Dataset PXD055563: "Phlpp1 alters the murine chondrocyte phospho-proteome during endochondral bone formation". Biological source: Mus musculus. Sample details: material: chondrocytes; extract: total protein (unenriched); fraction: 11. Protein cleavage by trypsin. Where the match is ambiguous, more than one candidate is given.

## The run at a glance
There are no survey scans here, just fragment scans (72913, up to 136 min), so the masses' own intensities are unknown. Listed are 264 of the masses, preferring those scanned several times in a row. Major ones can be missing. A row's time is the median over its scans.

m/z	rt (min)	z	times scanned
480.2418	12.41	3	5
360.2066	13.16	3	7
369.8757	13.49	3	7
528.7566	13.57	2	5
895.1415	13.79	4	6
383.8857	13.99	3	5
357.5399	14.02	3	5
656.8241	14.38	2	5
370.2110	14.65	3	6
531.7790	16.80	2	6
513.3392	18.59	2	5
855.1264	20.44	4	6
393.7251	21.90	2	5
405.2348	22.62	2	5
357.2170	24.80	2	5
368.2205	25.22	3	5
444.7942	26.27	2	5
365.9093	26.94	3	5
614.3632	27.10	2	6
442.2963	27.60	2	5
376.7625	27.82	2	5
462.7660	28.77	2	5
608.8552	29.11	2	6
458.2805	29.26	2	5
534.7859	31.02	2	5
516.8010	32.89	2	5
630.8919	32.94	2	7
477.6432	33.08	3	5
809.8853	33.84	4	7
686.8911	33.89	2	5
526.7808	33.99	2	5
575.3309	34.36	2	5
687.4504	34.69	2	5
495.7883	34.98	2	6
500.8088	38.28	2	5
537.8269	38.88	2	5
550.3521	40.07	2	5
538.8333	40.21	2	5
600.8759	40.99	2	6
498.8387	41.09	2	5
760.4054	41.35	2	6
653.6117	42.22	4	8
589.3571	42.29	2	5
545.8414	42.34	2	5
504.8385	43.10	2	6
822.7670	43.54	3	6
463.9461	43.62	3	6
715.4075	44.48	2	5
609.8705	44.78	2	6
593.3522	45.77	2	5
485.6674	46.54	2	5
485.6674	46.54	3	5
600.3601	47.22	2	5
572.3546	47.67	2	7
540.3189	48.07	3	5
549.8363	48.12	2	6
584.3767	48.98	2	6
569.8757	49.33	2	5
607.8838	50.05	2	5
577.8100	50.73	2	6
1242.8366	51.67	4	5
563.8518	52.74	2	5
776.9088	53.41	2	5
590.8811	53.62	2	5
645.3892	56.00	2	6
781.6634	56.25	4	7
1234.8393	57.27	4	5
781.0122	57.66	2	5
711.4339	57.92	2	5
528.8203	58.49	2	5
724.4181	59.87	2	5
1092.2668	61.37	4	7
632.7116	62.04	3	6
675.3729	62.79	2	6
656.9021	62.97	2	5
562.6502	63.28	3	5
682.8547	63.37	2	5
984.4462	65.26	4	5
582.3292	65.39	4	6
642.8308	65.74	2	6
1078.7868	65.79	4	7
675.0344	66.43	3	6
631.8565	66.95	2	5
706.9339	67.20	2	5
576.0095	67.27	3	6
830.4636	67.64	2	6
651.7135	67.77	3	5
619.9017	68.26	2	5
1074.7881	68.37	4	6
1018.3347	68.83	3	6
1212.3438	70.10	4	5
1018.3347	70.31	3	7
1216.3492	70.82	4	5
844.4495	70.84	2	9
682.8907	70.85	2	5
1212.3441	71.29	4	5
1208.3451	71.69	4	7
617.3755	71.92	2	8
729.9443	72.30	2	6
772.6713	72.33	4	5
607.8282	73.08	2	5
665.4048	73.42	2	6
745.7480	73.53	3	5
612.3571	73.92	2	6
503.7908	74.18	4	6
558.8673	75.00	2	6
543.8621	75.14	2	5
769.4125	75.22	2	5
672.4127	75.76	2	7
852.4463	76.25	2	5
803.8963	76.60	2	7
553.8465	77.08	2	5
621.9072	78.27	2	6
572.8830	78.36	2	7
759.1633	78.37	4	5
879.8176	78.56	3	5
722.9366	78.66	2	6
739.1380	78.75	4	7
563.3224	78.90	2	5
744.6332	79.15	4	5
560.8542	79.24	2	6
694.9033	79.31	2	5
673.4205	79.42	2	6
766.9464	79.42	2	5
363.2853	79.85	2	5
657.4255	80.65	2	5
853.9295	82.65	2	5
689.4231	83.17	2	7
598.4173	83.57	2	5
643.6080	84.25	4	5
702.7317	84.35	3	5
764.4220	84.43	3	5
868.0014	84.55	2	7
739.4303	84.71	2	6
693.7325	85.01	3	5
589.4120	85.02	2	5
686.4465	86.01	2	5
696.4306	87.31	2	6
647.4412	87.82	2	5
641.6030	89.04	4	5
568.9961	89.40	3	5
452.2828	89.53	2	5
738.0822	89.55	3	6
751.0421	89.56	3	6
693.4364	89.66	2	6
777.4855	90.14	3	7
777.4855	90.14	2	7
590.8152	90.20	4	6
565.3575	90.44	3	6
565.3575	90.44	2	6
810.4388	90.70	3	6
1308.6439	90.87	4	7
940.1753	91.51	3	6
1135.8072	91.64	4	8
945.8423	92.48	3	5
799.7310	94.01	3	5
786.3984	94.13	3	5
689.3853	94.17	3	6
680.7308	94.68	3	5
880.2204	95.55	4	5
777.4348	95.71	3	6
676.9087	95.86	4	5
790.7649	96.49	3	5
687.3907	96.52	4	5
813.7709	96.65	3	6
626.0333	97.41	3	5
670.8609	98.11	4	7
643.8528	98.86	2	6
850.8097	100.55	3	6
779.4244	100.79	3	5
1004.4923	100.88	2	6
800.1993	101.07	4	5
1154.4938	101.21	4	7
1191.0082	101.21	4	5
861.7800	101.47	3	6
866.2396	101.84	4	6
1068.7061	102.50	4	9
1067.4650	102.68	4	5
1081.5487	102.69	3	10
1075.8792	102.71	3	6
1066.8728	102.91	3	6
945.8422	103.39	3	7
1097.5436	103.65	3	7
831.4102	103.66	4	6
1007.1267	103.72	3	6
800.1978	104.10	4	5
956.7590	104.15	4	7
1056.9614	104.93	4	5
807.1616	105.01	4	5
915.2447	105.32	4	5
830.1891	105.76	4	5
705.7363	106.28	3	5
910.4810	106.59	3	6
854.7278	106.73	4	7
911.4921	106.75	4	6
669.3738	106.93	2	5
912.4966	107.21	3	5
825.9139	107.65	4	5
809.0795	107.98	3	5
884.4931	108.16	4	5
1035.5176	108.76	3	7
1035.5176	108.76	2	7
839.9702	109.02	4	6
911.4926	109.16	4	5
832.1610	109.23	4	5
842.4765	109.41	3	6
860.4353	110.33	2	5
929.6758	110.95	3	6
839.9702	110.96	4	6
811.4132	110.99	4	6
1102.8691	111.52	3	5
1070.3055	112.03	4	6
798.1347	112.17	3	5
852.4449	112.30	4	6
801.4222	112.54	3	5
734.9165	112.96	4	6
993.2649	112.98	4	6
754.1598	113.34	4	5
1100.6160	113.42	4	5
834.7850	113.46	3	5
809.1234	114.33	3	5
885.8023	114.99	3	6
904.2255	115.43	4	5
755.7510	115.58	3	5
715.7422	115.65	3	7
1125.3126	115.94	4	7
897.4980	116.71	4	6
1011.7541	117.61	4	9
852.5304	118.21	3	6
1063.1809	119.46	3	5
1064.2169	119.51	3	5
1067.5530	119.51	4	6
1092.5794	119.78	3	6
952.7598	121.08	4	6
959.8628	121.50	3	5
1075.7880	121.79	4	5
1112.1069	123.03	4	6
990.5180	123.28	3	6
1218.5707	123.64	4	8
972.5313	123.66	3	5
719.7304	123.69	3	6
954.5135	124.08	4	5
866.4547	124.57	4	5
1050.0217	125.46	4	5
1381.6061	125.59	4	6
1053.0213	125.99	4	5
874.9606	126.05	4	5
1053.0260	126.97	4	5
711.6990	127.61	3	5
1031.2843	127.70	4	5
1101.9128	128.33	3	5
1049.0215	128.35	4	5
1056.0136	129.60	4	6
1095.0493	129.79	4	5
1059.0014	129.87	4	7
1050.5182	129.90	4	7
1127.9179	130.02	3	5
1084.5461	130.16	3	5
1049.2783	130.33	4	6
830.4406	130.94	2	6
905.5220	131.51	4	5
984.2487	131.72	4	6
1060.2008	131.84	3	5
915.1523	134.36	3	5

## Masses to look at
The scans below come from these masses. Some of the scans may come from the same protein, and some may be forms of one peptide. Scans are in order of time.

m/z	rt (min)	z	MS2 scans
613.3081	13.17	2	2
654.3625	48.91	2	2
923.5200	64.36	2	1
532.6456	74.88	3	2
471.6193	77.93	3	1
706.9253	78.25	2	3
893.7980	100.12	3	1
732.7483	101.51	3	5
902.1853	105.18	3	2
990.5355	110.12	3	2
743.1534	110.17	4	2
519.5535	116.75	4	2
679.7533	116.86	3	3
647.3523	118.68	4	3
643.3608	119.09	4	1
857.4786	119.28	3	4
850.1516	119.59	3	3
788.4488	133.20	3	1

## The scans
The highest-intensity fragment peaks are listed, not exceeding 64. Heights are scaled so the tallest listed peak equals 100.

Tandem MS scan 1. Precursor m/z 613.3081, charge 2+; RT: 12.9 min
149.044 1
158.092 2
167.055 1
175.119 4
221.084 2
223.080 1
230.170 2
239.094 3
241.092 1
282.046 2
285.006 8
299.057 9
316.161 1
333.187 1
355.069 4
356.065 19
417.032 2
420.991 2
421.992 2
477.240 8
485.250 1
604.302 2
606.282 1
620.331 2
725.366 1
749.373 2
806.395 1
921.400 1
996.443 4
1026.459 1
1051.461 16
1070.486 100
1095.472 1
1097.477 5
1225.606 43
Best candidate: (+304.21)-GGSNEGSGTR, highly likely
Peak identities: 158.092 = y1-NH3, 175.119 = y1, 316.161 = y3-NH3, 333.187 = y3, 477.240 = y5, 604.302 = precursor-H2O²⁺, 606.282 = y6, 620.331 = b4, 749.373 = b5, 806.395 = b6, 1225.606 = precursor

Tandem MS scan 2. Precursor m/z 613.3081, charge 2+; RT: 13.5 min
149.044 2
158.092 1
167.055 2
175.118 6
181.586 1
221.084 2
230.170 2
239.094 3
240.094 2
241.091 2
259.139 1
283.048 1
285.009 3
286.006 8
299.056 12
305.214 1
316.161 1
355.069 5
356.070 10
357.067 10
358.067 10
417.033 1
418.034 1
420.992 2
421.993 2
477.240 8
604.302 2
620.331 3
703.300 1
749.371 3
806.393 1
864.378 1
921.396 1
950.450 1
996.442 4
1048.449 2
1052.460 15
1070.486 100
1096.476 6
The same precursor as scan 1. The peaks in common include that scan's b4, b5, b6, y1 and y5.
Best candidate: (+304.21)-GGSNEGSGTR, highly likely
Peak identities: 158.092 = y1-NH3, 175.118 = y1, 259.139 = y2-NH3, 305.214 = cleaved tag, 316.161 = y3-NH3, 477.240 = y5, 604.302 = precursor-H2O²⁺, 620.331 = b4, 703.300 = y7-NH3, 749.371 = b5, 806.393 = b6, 864.378 = y9, 950.450 = b8

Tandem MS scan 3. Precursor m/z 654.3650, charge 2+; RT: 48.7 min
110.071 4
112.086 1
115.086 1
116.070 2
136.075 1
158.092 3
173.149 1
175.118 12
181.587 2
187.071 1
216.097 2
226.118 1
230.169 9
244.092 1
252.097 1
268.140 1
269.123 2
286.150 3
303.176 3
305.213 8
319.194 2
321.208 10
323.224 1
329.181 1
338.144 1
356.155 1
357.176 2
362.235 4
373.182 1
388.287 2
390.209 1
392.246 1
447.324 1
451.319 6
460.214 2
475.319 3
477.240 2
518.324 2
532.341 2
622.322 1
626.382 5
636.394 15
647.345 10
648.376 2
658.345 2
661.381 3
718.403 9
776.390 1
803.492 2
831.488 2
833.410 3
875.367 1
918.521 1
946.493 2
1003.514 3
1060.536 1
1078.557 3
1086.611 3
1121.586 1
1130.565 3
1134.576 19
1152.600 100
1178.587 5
Best candidate: (+304.21)-GLGEGISSQR, almost certain
Peak identities: 112.086 = Imm-R-NH3, 158.092 = y1-NH3, 175.118 = y1, 244.092 = int. GEG, 286.150 = y2-NH3, 303.176 = y2, 305.213 = cleaved tag, 357.176 = int. LGEG, 362.235 = b1, 373.182 = y3-NH3, 390.209 = y3, 447.324 = a2, 460.214 = y4-NH3, 475.319 = b2, 477.240 = y4, 532.341 = b3, 647.345 = y6, 661.381 = b4, 718.403 = b5, 776.390 = y7, 803.492 = a6, 831.488 = b6, 833.410 = y8, 918.521 = b7, 946.493 = y9

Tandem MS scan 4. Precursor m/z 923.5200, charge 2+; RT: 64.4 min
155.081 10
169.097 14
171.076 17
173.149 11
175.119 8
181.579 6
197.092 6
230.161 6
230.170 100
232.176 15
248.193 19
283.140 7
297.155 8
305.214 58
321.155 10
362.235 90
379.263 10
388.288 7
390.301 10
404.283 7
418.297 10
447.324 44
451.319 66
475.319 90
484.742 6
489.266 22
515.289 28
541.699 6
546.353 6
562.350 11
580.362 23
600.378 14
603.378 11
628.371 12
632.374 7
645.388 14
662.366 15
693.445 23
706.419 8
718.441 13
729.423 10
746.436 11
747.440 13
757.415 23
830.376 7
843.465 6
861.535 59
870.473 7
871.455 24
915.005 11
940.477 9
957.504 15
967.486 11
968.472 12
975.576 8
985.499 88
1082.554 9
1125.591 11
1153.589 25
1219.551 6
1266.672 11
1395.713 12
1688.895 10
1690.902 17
Best candidate: (+304.21)-GH(+15.99)LENNPALEK(+304.21), highly likely
Peak identities: 169.097 = int. PA, 283.140 = int. NPA, 305.214 = cleaved tag, 362.235 = b1, 451.319 = y1, 484.742 = b6-NH3²⁺, 515.289 = b2, 562.350 = y2-H2O, 580.362 = y2, 600.378 = a3, 628.371 = b3, 693.445 = y3, 729.423 = a4, 757.415 = b4, 843.465 = a5, 861.535 = y5, 871.455 = b5, 915.005 = precursor-NH3²⁺, 957.504 = a6, 967.486 = b6-H2O, 968.472 = b6-NH3, 975.576 = y6, 985.499 = b6, 1082.554 = b7, 1125.591 = a8, 1153.589 = b8, 1266.672 = b9, 1395.713 = b10

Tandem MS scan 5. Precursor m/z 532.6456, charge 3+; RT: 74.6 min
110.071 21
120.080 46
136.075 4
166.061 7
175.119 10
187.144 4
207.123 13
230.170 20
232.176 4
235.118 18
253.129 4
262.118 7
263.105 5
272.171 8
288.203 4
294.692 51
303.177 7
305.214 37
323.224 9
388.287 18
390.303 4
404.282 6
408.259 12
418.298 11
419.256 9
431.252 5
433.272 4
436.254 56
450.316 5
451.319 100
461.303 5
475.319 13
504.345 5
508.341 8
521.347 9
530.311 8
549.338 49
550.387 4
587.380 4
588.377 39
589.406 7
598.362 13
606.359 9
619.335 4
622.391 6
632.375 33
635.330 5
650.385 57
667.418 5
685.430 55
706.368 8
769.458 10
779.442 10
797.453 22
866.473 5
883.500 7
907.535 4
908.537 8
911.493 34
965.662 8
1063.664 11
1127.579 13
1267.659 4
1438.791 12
Best candidate: (+304.21)-MLTFNPHK(+304.21), almost certain
Peak identities: 110.071 = Imm-H, 120.080 = Imm-F, 207.123 = int. PH-CO, 235.118 = int. PH, 262.118 = int. FN, 294.692 = y2²⁺, 305.214 = cleaved tag, 408.259 = a1, 436.254 = b1, 451.319 = y1, 521.347 = a2, 549.338 = b2, 588.377 = y2, 622.391 = a3, 632.375 = b3-H2O, 650.385 = b3, 667.418 = y3-H2O, 685.430 = y3, 769.458 = a4, 779.442 = b4-H2O, 797.453 = b4, 883.500 = a5, 911.493 = b5

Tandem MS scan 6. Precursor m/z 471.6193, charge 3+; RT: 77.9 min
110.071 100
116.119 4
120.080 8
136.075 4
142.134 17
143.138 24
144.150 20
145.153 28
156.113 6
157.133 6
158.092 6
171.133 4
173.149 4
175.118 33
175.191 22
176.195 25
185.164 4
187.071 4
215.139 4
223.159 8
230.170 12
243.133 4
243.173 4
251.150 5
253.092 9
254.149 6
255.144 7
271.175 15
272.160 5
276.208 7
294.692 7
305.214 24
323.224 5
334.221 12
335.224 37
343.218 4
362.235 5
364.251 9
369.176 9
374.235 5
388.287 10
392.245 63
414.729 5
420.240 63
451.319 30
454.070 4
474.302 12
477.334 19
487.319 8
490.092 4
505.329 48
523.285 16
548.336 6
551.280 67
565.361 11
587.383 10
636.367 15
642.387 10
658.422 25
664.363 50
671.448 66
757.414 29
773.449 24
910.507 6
Best candidate: (+304.21)-DMLLANK(+304.21), highly likely
Peak identities: 305.214 = cleaved tag, 392.245 = a1, 420.240 = b1, 451.319 = y1, 523.285 = a2, 548.336 = y2-NH3, 551.280 = b2, 565.361 = y2, 636.367 = a3, 664.363 = b3

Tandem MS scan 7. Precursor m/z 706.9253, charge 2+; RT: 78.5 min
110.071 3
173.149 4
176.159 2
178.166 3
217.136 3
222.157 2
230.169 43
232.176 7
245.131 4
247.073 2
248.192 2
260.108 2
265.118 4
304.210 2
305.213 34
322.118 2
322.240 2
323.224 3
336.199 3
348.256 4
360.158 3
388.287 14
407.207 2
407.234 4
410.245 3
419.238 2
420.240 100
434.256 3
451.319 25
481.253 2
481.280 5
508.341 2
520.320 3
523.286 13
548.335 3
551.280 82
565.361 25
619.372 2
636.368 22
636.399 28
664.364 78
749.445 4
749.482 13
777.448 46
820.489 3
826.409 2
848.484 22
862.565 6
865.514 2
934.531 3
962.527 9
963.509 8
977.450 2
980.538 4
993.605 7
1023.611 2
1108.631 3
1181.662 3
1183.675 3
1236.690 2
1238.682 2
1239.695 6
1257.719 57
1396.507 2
The same neutral mass as scan 6, at another charge. Recurring here: that scan's b1, b2, b3, y1 and y2.
Best candidate: (+304.21)-DMLLANK(+304.21), almost certain
Peak identities: 217.136 = int. ML-CO, 245.131 = int. ML, 305.213 = cleaved tag, 420.240 = b1, 451.319 = y1, 523.286 = a2, 548.335 = y2-NH3, 551.280 = b2, 565.361 = y2, 619.372 = y3-NH3, 636.368 = a3, 636.399 = y3, 664.364 = b3, 749.482 = y4, 777.448 = b4, 820.489 = a5, 848.484 = b5, 862.565 = y5, 934.531 = a6, 962.527 = b6, 993.605 = y6

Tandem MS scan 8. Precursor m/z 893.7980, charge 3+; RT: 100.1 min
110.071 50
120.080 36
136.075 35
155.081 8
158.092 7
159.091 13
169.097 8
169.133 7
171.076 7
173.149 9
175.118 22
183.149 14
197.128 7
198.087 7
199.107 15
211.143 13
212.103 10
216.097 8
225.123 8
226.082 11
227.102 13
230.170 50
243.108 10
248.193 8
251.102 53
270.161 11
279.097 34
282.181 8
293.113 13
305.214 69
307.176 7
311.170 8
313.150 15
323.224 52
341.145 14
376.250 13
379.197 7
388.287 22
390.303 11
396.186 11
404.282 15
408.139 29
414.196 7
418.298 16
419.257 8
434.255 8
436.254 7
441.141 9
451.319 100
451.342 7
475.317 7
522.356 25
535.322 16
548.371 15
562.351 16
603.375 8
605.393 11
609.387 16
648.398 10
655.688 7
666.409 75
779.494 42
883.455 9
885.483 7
Best candidate: DYEIENQNPLASPTNTLLGSAK(+304.21), highly likely
Peak identities: 136.075 = Imm-Y, 198.087 = int. GSA-H2O, 216.097 = int. GSA, 251.102 = a2, 279.097 = b2, 282.181 = int. PLA, 305.214 = cleaved tag, 313.150 = int. PTN, 408.139 = b3, 414.196 = int. PTNT, 451.319 = y1, 522.356 = y2, 609.387 = y3, 648.398 = y4-H2O, 666.409 = y4, 779.494 = y5

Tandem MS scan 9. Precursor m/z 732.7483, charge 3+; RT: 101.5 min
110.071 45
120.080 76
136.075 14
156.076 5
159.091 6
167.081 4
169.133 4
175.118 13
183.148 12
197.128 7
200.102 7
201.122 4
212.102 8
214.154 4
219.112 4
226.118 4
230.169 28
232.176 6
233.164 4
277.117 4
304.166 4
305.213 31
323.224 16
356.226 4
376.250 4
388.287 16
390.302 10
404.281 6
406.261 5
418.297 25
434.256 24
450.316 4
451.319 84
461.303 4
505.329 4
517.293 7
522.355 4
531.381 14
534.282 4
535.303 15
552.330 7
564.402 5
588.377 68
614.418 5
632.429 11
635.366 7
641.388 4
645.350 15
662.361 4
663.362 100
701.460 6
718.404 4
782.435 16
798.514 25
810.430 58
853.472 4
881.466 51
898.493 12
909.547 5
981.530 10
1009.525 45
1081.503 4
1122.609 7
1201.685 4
Best candidate: (+304.21)-ETQFAQIFEPLHK(+304.21), almost certain
Peak identities: 110.071 = Imm-H, 120.080 = Imm-F, 200.102 = int. AQ, 219.112 = int. FA, 277.117 = int. FE, 305.213 = cleaved tag, 406.261 = a1, 434.256 = b1, 451.319 = y1, 517.293 = b2-H2O, 535.303 = b2, 588.377 = y2, 635.366 = a3, 645.350 = b3-H2O, 663.362 = b3, 701.460 = y3, 782.435 = a4, 798.514 = y4, 810.430 = b4, 853.472 = a5, 881.466 = b5, 909.547 = y5-H2O, 981.530 = a6, 1009.525 = b6, 1122.609 = b7

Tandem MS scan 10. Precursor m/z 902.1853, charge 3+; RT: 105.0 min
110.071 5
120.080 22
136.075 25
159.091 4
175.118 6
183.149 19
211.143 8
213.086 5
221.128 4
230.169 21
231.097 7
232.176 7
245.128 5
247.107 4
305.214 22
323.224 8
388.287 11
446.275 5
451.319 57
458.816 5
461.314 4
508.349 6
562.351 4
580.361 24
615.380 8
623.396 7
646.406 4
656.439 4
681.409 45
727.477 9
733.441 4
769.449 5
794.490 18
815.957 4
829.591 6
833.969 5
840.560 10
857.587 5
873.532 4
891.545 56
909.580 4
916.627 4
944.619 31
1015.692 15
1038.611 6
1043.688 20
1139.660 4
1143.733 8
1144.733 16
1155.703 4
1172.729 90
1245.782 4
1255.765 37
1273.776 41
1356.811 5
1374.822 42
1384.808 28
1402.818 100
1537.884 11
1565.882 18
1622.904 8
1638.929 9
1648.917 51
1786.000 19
Best candidate: (+304.21)-RVLALSVETEYTFPLTEK(+304.21), almost certain
Peak identities: 120.080 = Imm-F, 136.075 = Imm-Y, 183.149 = int. PL-CO, 211.143 = int. PL, 213.086 = int. ET-H2O, 231.097 = int. ET, 245.128 = int. FP, 305.214 = cleaved tag, 446.275 = y5²⁺, 451.319 = y1, 461.314 = b1, 562.351 = y2-H2O, 580.361 = y2, 656.439 = b3-NH3, 681.409 = y3, 727.477 = b4-NH3, 794.490 = y4, 829.591 = a5, 833.969 = b12²⁺, 840.560 = b5-NH3, 857.587 = b5, 873.532 = y5-H2O, 891.545 = y5, 916.627 = a6, 944.619 = b6, 1015.692 = a7, 1038.611 = y6, 1043.688 = b7, 1139.660 = y7, 1144.733 = a8, 1155.703 = b8-NH3, 1172.729 = b8, 1245.782 = a9, 1255.765 = b9-H2O, 1273.776 = b9, 1374.822 = a10, 1384.808 = b10-H2O, 1402.818 = b10, 1537.884 = a11, 1565.882 = b11, 1648.917 = b12-H2O

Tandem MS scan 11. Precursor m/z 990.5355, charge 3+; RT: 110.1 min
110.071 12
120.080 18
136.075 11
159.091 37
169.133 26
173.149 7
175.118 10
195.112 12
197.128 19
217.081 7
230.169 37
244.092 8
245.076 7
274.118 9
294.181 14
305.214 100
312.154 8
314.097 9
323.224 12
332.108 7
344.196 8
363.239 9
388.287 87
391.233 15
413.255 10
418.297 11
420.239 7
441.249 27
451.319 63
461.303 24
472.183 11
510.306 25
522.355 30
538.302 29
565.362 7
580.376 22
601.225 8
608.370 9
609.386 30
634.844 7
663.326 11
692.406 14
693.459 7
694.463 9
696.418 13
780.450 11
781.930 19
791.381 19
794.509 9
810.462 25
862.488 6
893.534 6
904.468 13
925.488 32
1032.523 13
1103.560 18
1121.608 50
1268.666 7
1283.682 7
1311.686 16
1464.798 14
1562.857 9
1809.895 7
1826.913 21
Best candidate: EDSWTLFK(+304.21)PPPVFPVDNSSAK(+304.21), almost certain
Peak identities: 120.080 = Imm-F, 159.091 = Imm-W, 217.081 = a2, 245.076 = b2, 294.181 = int. PPV, 305.214 = cleaved tag, 312.154 = int. PVD, 314.097 = b3-H2O, 332.108 = b3, 344.196 = int. PVF, 391.233 = int. PPPV, 441.249 = int. PPVF, 451.319 = y1, 522.355 = y2, 538.302 = int. PPPVF, 601.225 = b5-H2O, 609.386 = y3, 634.844 = y9²⁺, 693.459 = int. LFK(+304.21), 696.418 = y4, 794.509 = int. TLFK(+304.21), 810.462 = y5, 925.488 = y6, 1121.608 = y8, 1268.666 = y9, 1311.686 = b8, 1464.798 = y11

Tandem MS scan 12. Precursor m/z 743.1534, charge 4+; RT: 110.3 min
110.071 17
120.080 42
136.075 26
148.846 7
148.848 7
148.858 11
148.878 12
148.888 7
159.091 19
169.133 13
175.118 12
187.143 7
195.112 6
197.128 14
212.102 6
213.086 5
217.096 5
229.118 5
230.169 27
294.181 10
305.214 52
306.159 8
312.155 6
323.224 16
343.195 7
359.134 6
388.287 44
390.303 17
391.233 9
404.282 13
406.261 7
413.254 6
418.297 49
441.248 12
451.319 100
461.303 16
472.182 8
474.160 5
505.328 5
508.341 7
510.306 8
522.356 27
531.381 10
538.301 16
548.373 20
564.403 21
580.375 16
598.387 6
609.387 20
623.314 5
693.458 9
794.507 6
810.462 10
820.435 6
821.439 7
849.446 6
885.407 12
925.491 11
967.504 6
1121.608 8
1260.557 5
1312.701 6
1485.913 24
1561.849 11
The same neutral mass as scan 11, at another charge and at about the same time. Recurring here: scan 11's y1, y2, y3, y5, y6 and y8.
Best candidate: EDSWTLFK(+304.21)PPPVFPVDNSSAK(+304.21), highly likely
Peak identities: 120.080 = Imm-F, 159.091 = Imm-W, 294.181 = int. PPV, 305.214 = cleaved tag, 312.155 = int. PVD, 391.233 = int. PPPV, 441.248 = int. PPVF, 451.319 = y1, 505.328 = y2-NH3, 522.356 = y2, 538.301 = int. PPPVF, 609.387 = y3, 693.458 = int. LFK(+304.21), 794.507 = int. TLFK(+304.21), 810.462 = y5, 821.439 = y13-NH3²⁺, 925.491 = y6, 1121.608 = y8, 1561.849 = y12

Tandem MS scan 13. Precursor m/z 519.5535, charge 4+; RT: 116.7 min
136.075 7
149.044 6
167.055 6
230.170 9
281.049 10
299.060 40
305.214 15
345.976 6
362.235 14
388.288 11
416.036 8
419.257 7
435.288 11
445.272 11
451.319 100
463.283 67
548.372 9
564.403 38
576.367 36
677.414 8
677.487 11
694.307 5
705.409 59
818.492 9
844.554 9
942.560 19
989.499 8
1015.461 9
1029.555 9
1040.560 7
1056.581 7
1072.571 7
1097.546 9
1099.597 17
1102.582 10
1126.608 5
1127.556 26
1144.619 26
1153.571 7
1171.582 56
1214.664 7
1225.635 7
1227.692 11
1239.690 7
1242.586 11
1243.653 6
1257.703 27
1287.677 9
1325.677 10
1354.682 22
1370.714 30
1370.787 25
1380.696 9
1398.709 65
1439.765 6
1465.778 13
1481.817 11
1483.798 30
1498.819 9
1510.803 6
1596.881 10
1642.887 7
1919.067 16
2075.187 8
Best candidate: (+304.21)-GTIEILSDVQLIK(+304.21) with a calcium ion in place of two protons (+37.947 Da) (unlocalised), highly likely
Peak identities: 305.214 = cleaved tag, 362.235 = b1, 435.288 = a2, 445.272 = b2-H2O, 451.319 = y1, 463.283 = b2, 548.372 = a3, 564.403 = y2, 576.367 = b3, 677.414 = a4, 677.487 = y3, 705.409 = b4, 818.492 = b5, 1040.560 = y6-NH3, 1126.608 = y7-H2O, 1144.619 = y7, 1153.571 = b8-H2O, 1171.582 = b8, 1239.690 = y8-H2O, 1257.703 = y8, 1370.714 = a10, 1370.787 = y9, 1380.696 = b10-H2O, 1398.709 = b10, 1481.817 = y10-H2O, 2075.187 = precursor

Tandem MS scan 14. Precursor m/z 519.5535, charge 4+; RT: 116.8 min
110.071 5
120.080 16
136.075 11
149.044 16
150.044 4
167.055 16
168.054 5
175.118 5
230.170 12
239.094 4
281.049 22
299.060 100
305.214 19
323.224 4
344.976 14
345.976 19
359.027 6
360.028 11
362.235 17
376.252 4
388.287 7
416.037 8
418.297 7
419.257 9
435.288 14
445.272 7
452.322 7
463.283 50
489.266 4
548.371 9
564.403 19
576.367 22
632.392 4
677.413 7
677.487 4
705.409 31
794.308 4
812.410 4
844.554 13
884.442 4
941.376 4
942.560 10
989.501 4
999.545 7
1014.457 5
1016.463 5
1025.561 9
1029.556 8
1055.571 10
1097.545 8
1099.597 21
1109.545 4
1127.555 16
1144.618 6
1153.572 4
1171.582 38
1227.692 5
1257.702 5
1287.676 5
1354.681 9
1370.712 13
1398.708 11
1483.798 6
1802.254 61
The same precursor as scan 13 and at about the same time. The peaks in common include scan 13's b3, b4, b8, b10, y2, y3, y7 and y8.
Best candidate: (+304.21)-GTIEILSDVQLIK(+304.21) with a calcium ion in place of two protons (+37.947 Da) (unlocalised), highly likely
Peak identities: 305.214 = cleaved tag, 362.235 = b1, 435.288 = a2, 445.272 = b2-H2O, 463.283 = b2, 548.371 = a3, 564.403 = y2, 576.367 = b3, 677.413 = a4, 677.487 = y3, 705.409 = b4, 1144.618 = y7, 1153.572 = b8-H2O, 1171.582 = b8, 1257.702 = y8, 1370.712 = a10, 1398.708 = b10

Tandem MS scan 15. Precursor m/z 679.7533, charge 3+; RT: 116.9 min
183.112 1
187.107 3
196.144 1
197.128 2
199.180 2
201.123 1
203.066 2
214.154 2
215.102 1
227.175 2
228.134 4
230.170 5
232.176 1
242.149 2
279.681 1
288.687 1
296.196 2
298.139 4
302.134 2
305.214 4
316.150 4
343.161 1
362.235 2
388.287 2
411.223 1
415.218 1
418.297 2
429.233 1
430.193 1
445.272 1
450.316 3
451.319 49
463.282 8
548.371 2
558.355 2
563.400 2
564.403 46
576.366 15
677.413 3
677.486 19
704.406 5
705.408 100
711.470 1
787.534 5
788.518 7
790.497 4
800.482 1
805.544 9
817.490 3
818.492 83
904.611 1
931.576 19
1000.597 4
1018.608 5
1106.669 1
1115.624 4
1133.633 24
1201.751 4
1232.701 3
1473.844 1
Against scan 13, the neutral mass is about 37.95 Da lighter. Recurring here: scan 13's b1, b2, b3, b4, b5, y1, y2 and y3. Shifted by that mass: scan 13's b8 to 1133.633, y7 to 1106.669.
Best candidate: (+304.21)-GTIEILSDVQLIK(+304.21), almost certain
Peak identities: 183.112 = int. LS-H2O, 187.107 = int. DV-CO, 199.180 = int. IL-CO, 201.123 = int. LS, 203.066 = int. SD, 214.154 = int. QL-CO, 215.102 = int. DV, 227.175 = int. IL, 228.134 = int. VQ, 242.149 = int. QL, 298.139 = int. LSD-H2O, 302.134 = int. SDV, 305.214 = cleaved tag, 316.150 = int. LSD, 343.161 = int. DVQ, 362.235 = b1, 415.218 = int. LSDV, 429.233 = int. ILSD, 430.193 = int. SDVQ, 445.272 = b2-H2O, 451.319 = y1, 463.282 = b2, 548.371 = a3, 558.355 = b3-H2O, 564.403 = y2, 576.366 = b3, 677.413 = a4, 677.486 = y3, 705.408 = b4, 787.534 = y4-H2O, 788.518 = y4-NH3, 790.497 = a5, 800.482 = b5-H2O, 805.544 = y4, 818.492 = b5, 904.611 = y5, 931.576 = b6, 1000.597 = b7-H2O, 1018.608 = b7, 1106.669 = y7, 1115.624 = b8-H2O, 1133.633 = b8, 1201.751 = y8-H2O, 1232.701 = b9, 1473.844 = b11

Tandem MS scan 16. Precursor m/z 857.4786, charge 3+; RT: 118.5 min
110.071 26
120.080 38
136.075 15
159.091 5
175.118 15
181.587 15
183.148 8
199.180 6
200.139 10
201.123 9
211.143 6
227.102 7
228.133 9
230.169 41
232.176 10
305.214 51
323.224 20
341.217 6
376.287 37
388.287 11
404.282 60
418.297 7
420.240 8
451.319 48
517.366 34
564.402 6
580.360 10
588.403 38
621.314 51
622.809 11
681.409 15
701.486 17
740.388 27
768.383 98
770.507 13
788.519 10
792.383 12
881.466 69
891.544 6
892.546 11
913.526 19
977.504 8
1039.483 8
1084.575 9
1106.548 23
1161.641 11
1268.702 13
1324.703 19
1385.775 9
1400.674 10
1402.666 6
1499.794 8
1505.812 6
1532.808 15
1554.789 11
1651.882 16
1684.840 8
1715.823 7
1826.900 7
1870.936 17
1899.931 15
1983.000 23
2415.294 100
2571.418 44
Best candidate: unassigned

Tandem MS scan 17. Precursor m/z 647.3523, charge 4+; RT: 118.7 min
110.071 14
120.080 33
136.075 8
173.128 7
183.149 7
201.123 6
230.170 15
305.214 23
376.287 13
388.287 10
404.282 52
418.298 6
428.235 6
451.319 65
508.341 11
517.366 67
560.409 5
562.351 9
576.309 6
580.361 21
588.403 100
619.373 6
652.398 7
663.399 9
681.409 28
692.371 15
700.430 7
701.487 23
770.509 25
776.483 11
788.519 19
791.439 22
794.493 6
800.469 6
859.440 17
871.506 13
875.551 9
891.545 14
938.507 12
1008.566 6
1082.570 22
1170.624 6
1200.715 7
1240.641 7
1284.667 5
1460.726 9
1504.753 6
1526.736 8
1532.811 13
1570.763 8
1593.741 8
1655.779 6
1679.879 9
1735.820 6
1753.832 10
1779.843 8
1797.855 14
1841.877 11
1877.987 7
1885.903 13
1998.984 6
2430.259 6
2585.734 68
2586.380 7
Compared with scan 10, this peptide measures about 118.15 Da lighter. Shared peaks include that scan's y1, y2, y3, y4 and y5. Shifted by that mass: that scan's b10 to 1284.667 (b9 here).
Best candidate: (+304.21)-VLALSVETEYTFPLTEK(+304.21) plus a calcium ion in place of two protons (+37.947 Da), site not determined, highly likely
Peak identities: 120.080 = Imm-F, 136.075 = Imm-Y, 173.128 = int. LS-CO, 201.123 = int. LS, 305.214 = cleaved tag, 376.287 = a1, 404.282 = b1, 451.319 = y1, 517.366 = b2, 560.409 = a3, 562.351 = y2-H2O, 580.361 = y2, 588.403 = b3, 663.399 = y3-H2O, 681.409 = y3, 701.487 = b4, 770.509 = b5-H2O, 776.483 = y4-H2O, 788.519 = b5, 794.493 = y4, 891.545 = y5, 1284.667 = b9, 1532.811 = y10, 1885.903 = y13, 1998.984 = y14, 2586.380 = precursor

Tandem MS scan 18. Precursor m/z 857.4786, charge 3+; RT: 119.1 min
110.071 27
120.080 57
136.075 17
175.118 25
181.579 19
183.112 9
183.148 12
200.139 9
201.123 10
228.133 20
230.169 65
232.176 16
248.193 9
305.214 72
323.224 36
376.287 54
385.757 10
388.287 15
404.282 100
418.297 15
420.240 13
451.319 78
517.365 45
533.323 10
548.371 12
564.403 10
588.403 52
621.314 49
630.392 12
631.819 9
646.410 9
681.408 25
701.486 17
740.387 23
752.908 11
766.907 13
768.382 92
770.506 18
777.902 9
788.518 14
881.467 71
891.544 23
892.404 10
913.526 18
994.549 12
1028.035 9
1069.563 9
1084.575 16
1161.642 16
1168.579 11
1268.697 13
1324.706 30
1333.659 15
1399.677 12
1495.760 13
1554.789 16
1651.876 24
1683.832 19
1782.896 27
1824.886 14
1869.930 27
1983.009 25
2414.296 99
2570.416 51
Best candidate: no confident match

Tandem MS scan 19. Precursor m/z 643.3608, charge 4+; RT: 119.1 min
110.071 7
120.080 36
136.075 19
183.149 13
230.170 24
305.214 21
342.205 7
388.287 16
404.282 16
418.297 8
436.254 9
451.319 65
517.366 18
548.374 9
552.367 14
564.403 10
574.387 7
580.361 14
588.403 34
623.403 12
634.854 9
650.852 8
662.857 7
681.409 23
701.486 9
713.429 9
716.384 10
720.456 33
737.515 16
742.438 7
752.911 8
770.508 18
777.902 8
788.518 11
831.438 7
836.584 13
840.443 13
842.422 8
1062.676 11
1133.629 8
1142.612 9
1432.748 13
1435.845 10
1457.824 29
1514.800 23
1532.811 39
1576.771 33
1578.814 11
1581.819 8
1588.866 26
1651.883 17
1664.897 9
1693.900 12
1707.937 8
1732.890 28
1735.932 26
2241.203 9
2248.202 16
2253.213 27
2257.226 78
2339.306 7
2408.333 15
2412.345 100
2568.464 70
Relative to scan 17, the neutral mass is about 15.97 Da lighter. The peaks in common include that scan's b1, b2, b3, b4, b5, y1, y2 and y3.
Best candidate: (+304.21)-VLALSVETEYTFPLTEK(+304.21) plus a sodium ion in place of a proton (+21.982 Da), site not determined, highly likely
Peak identities: 120.080 = Imm-F, 136.075 = Imm-Y, 305.214 = cleaved tag, 404.282 = b1, 451.319 = y1, 517.366 = b2, 580.361 = y2, 588.403 = b3, 681.409 = y3, 701.486 = b4, 716.384 = y9²⁺, 770.508 = b5-H2O, 788.518 = b5, 842.422 = y11²⁺, 1514.800 = b11-H2O, 1532.811 = b11

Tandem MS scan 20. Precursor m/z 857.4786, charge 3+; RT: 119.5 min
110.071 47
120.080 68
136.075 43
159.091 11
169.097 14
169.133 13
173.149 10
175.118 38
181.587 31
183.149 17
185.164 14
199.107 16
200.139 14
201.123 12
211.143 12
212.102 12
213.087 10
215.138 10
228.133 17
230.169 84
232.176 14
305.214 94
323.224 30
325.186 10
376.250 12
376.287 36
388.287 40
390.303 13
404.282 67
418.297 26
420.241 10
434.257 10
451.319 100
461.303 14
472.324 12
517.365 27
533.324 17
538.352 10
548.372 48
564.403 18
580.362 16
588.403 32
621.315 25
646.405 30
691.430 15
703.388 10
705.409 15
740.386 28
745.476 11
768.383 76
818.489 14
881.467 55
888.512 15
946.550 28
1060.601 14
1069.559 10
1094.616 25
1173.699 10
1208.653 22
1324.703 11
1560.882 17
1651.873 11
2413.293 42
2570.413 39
Best candidate: (+304.21)-VLALSVETEYTFPLTEK(+304.21) and a sodium ion in place of a proton (+21.982 Da), position not fixed by the fragments, about even
Peak identities: 120.080 = Imm-F, 136.075 = Imm-Y, 305.214 = cleaved tag, 376.287 = a1, 404.282 = b1, 451.319 = y1, 517.365 = b2, 588.403 = b3, 703.388 = y3, 1060.601 = y6, 1324.703 = y8, 2570.413 = precursor

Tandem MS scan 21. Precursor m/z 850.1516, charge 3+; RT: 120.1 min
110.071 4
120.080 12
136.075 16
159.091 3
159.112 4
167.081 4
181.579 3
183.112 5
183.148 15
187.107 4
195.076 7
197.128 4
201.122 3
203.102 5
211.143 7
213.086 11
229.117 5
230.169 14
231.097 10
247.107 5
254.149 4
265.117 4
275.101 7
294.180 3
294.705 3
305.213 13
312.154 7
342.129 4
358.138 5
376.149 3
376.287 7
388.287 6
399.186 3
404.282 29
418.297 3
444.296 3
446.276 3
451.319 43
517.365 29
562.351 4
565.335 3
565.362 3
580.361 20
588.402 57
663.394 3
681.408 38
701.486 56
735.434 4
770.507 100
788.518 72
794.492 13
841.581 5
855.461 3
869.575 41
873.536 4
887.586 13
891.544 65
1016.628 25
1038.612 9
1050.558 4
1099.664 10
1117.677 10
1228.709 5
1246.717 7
Compared with scan 19, the neutral mass is about 21.98 Da lighter. The peaks in common include that scan's b1, b2, b3, b4, b5, y1, y2 and y3.
Best candidate: (+304.21)-VLALSVETEYTFPLTEK(+304.21), almost certain
Peak identities: 120.080 = Imm-F, 136.075 = Imm-Y, 159.112 = int. SV-CO, 183.112 = int. LS-H2O, 183.148 = int. PL-CO, 187.107 = int. SV, 201.122 = int. LS, 203.102 = int. ET-CO, 211.143 = int. PL, 213.086 = int. ET-H2O, 229.117 = int. VE, 231.097 = int. ET, 247.107 = int. YT-H2O, 265.117 = int. YT, 305.213 = cleaved tag, 376.287 = a1, 404.282 = b1, 446.276 = y5²⁺, 451.319 = y1, 517.365 = b2, 562.351 = y2-H2O, 580.361 = y2, 588.402 = b3, 663.394 = y3-H2O, 681.408 = y3, 701.486 = b4, 770.507 = b5-H2O, 788.518 = b5, 794.492 = y4, 869.575 = b6-H2O, 873.536 = y5-H2O, 887.586 = b6, 891.544 = y5, 1016.628 = b7, 1038.612 = y6, 1099.664 = b8-H2O, 1117.677 = b8, 1228.709 = b9-H2O, 1246.717 = b9

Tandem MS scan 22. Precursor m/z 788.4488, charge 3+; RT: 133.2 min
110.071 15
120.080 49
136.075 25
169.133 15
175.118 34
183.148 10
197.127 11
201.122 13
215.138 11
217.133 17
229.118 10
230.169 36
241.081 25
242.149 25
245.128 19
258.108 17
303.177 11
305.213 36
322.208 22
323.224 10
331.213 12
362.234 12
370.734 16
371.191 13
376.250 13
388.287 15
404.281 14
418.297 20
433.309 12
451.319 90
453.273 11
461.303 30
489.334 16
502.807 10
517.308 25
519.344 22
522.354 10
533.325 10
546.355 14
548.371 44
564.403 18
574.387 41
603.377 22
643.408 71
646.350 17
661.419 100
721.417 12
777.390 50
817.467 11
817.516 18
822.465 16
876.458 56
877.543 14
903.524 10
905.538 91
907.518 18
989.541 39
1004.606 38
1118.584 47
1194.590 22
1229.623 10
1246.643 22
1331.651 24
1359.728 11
Best candidate: (+304.21)-GVLSPFVLQEIVMETLQR, almost certain
Peak identities: 120.080 = Imm-F, 175.118 = y1, 197.127 = int. TL-H2O, 201.122 = int. LS, 215.138 = int. TL, 217.133 = int. PF-CO, 242.149 = int. LQ, 245.128 = int. PF, 258.108 = int. QE, 303.177 = y2, 305.213 = cleaved tag, 362.234 = b1, 371.191 = int. LQE, 433.309 = a2, 461.303 = b2, 517.308 = y4, 574.387 = b3, 643.408 = b4-H2O, 646.350 = y5, 661.419 = b4, 777.390 = y6, 876.458 = y7, 877.543 = a6, 905.538 = b6, 989.541 = y8, 1004.606 = b7, 1118.584 = y9, 1229.623 = y10-NH3, 1246.643 = y10, 1359.728 = y11

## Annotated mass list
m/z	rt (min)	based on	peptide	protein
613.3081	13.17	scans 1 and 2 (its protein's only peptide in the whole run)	(+304.21)-GGSNEGSGTR	Kcna6 (rests on one peptide)
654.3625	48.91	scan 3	(+304.21)-GLGEGISSQR	Zswim8
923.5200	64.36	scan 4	(+304.21)-GH(+15.99)LENNPALEK(+304.21)	Rplp0
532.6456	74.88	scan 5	(+304.21)-MLTFNPHK(+304.21)	Mapk1 (or a close relative)
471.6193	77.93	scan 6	(+304.21)-DMLLANK(+304.21)	Rplp0
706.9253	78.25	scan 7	(+304.21)-DMLLANK(+304.21)	Rplp0
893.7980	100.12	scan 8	DYEIENQNPLASPTNTLLGSAK(+304.21)	Nufip2
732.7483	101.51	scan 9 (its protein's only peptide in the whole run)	(+304.21)-ETQFAQIFEPLHK(+304.21)	Pds5b (rests on one peptide)
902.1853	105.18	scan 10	(+304.21)-RVLALSVETEYTFPLTEK(+304.21)	Rplp0
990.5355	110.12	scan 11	EDSWTLFK(+304.21)PPPVFPVDNSSAK(+304.21)	Nufip2
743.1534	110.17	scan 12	EDSWTLFK(+304.21)PPPVFPVDNSSAK(+304.21)	Nufip2
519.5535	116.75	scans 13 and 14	(+304.21)-GTIEILSDVQLIK(+304.21) plus a calcium ion in place of two protons (+37.947 Da), site not determined	Rplp0
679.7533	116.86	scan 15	(+304.21)-GTIEILSDVQLIK(+304.21)	Rplp0
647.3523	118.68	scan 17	(+304.21)-VLALSVETEYTFPLTEK(+304.21) and a calcium ion in place of two protons (+37.947 Da), position not fixed by the fragments	Rplp0
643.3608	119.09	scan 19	(+304.21)-VLALSVETEYTFPLTEK(+304.21) with a sodium ion in place of a proton (+21.982 Da) (unlocalised)	Rplp0
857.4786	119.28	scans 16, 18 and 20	(+304.21)-VLALSVETEYTFPLTEK(+304.21) with a sodium ion in place of a proton (+21.982 Da); the site is not settled (only a guess)	Rplp0, if the peptide is right
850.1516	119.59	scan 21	(+304.21)-VLALSVETEYTFPLTEK(+304.21)	Rplp0
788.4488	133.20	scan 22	(+304.21)-GVLSPFVLQEIVMETLQR	Zswim8

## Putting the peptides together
- Scans 3 and 22: 2 peptides of Zinc finger SWIM domain-containing protein 8 (Zswim8, Q3UHH1). These scans cover residues 549-558 and 1720-1737 of its 1832 residues.
- Scans 4, 6, 7, 10, 13, 14, 15, 17, 19 and 21: 5 peptides of Large ribosomal subunit protein uL10 (Rplp0, P14869). These scans cover residues 67-77, 100-106, 150-162 and 247-264 of its 317 residues. Scan 20 may belong here too.
- Scans 8, 11 and 12: 2 peptides of FMR1-interacting protein NUFIP2 (Nufip2, Q5F2E7). These scans cover residues 331-351 and 615-636 of its 692 residues.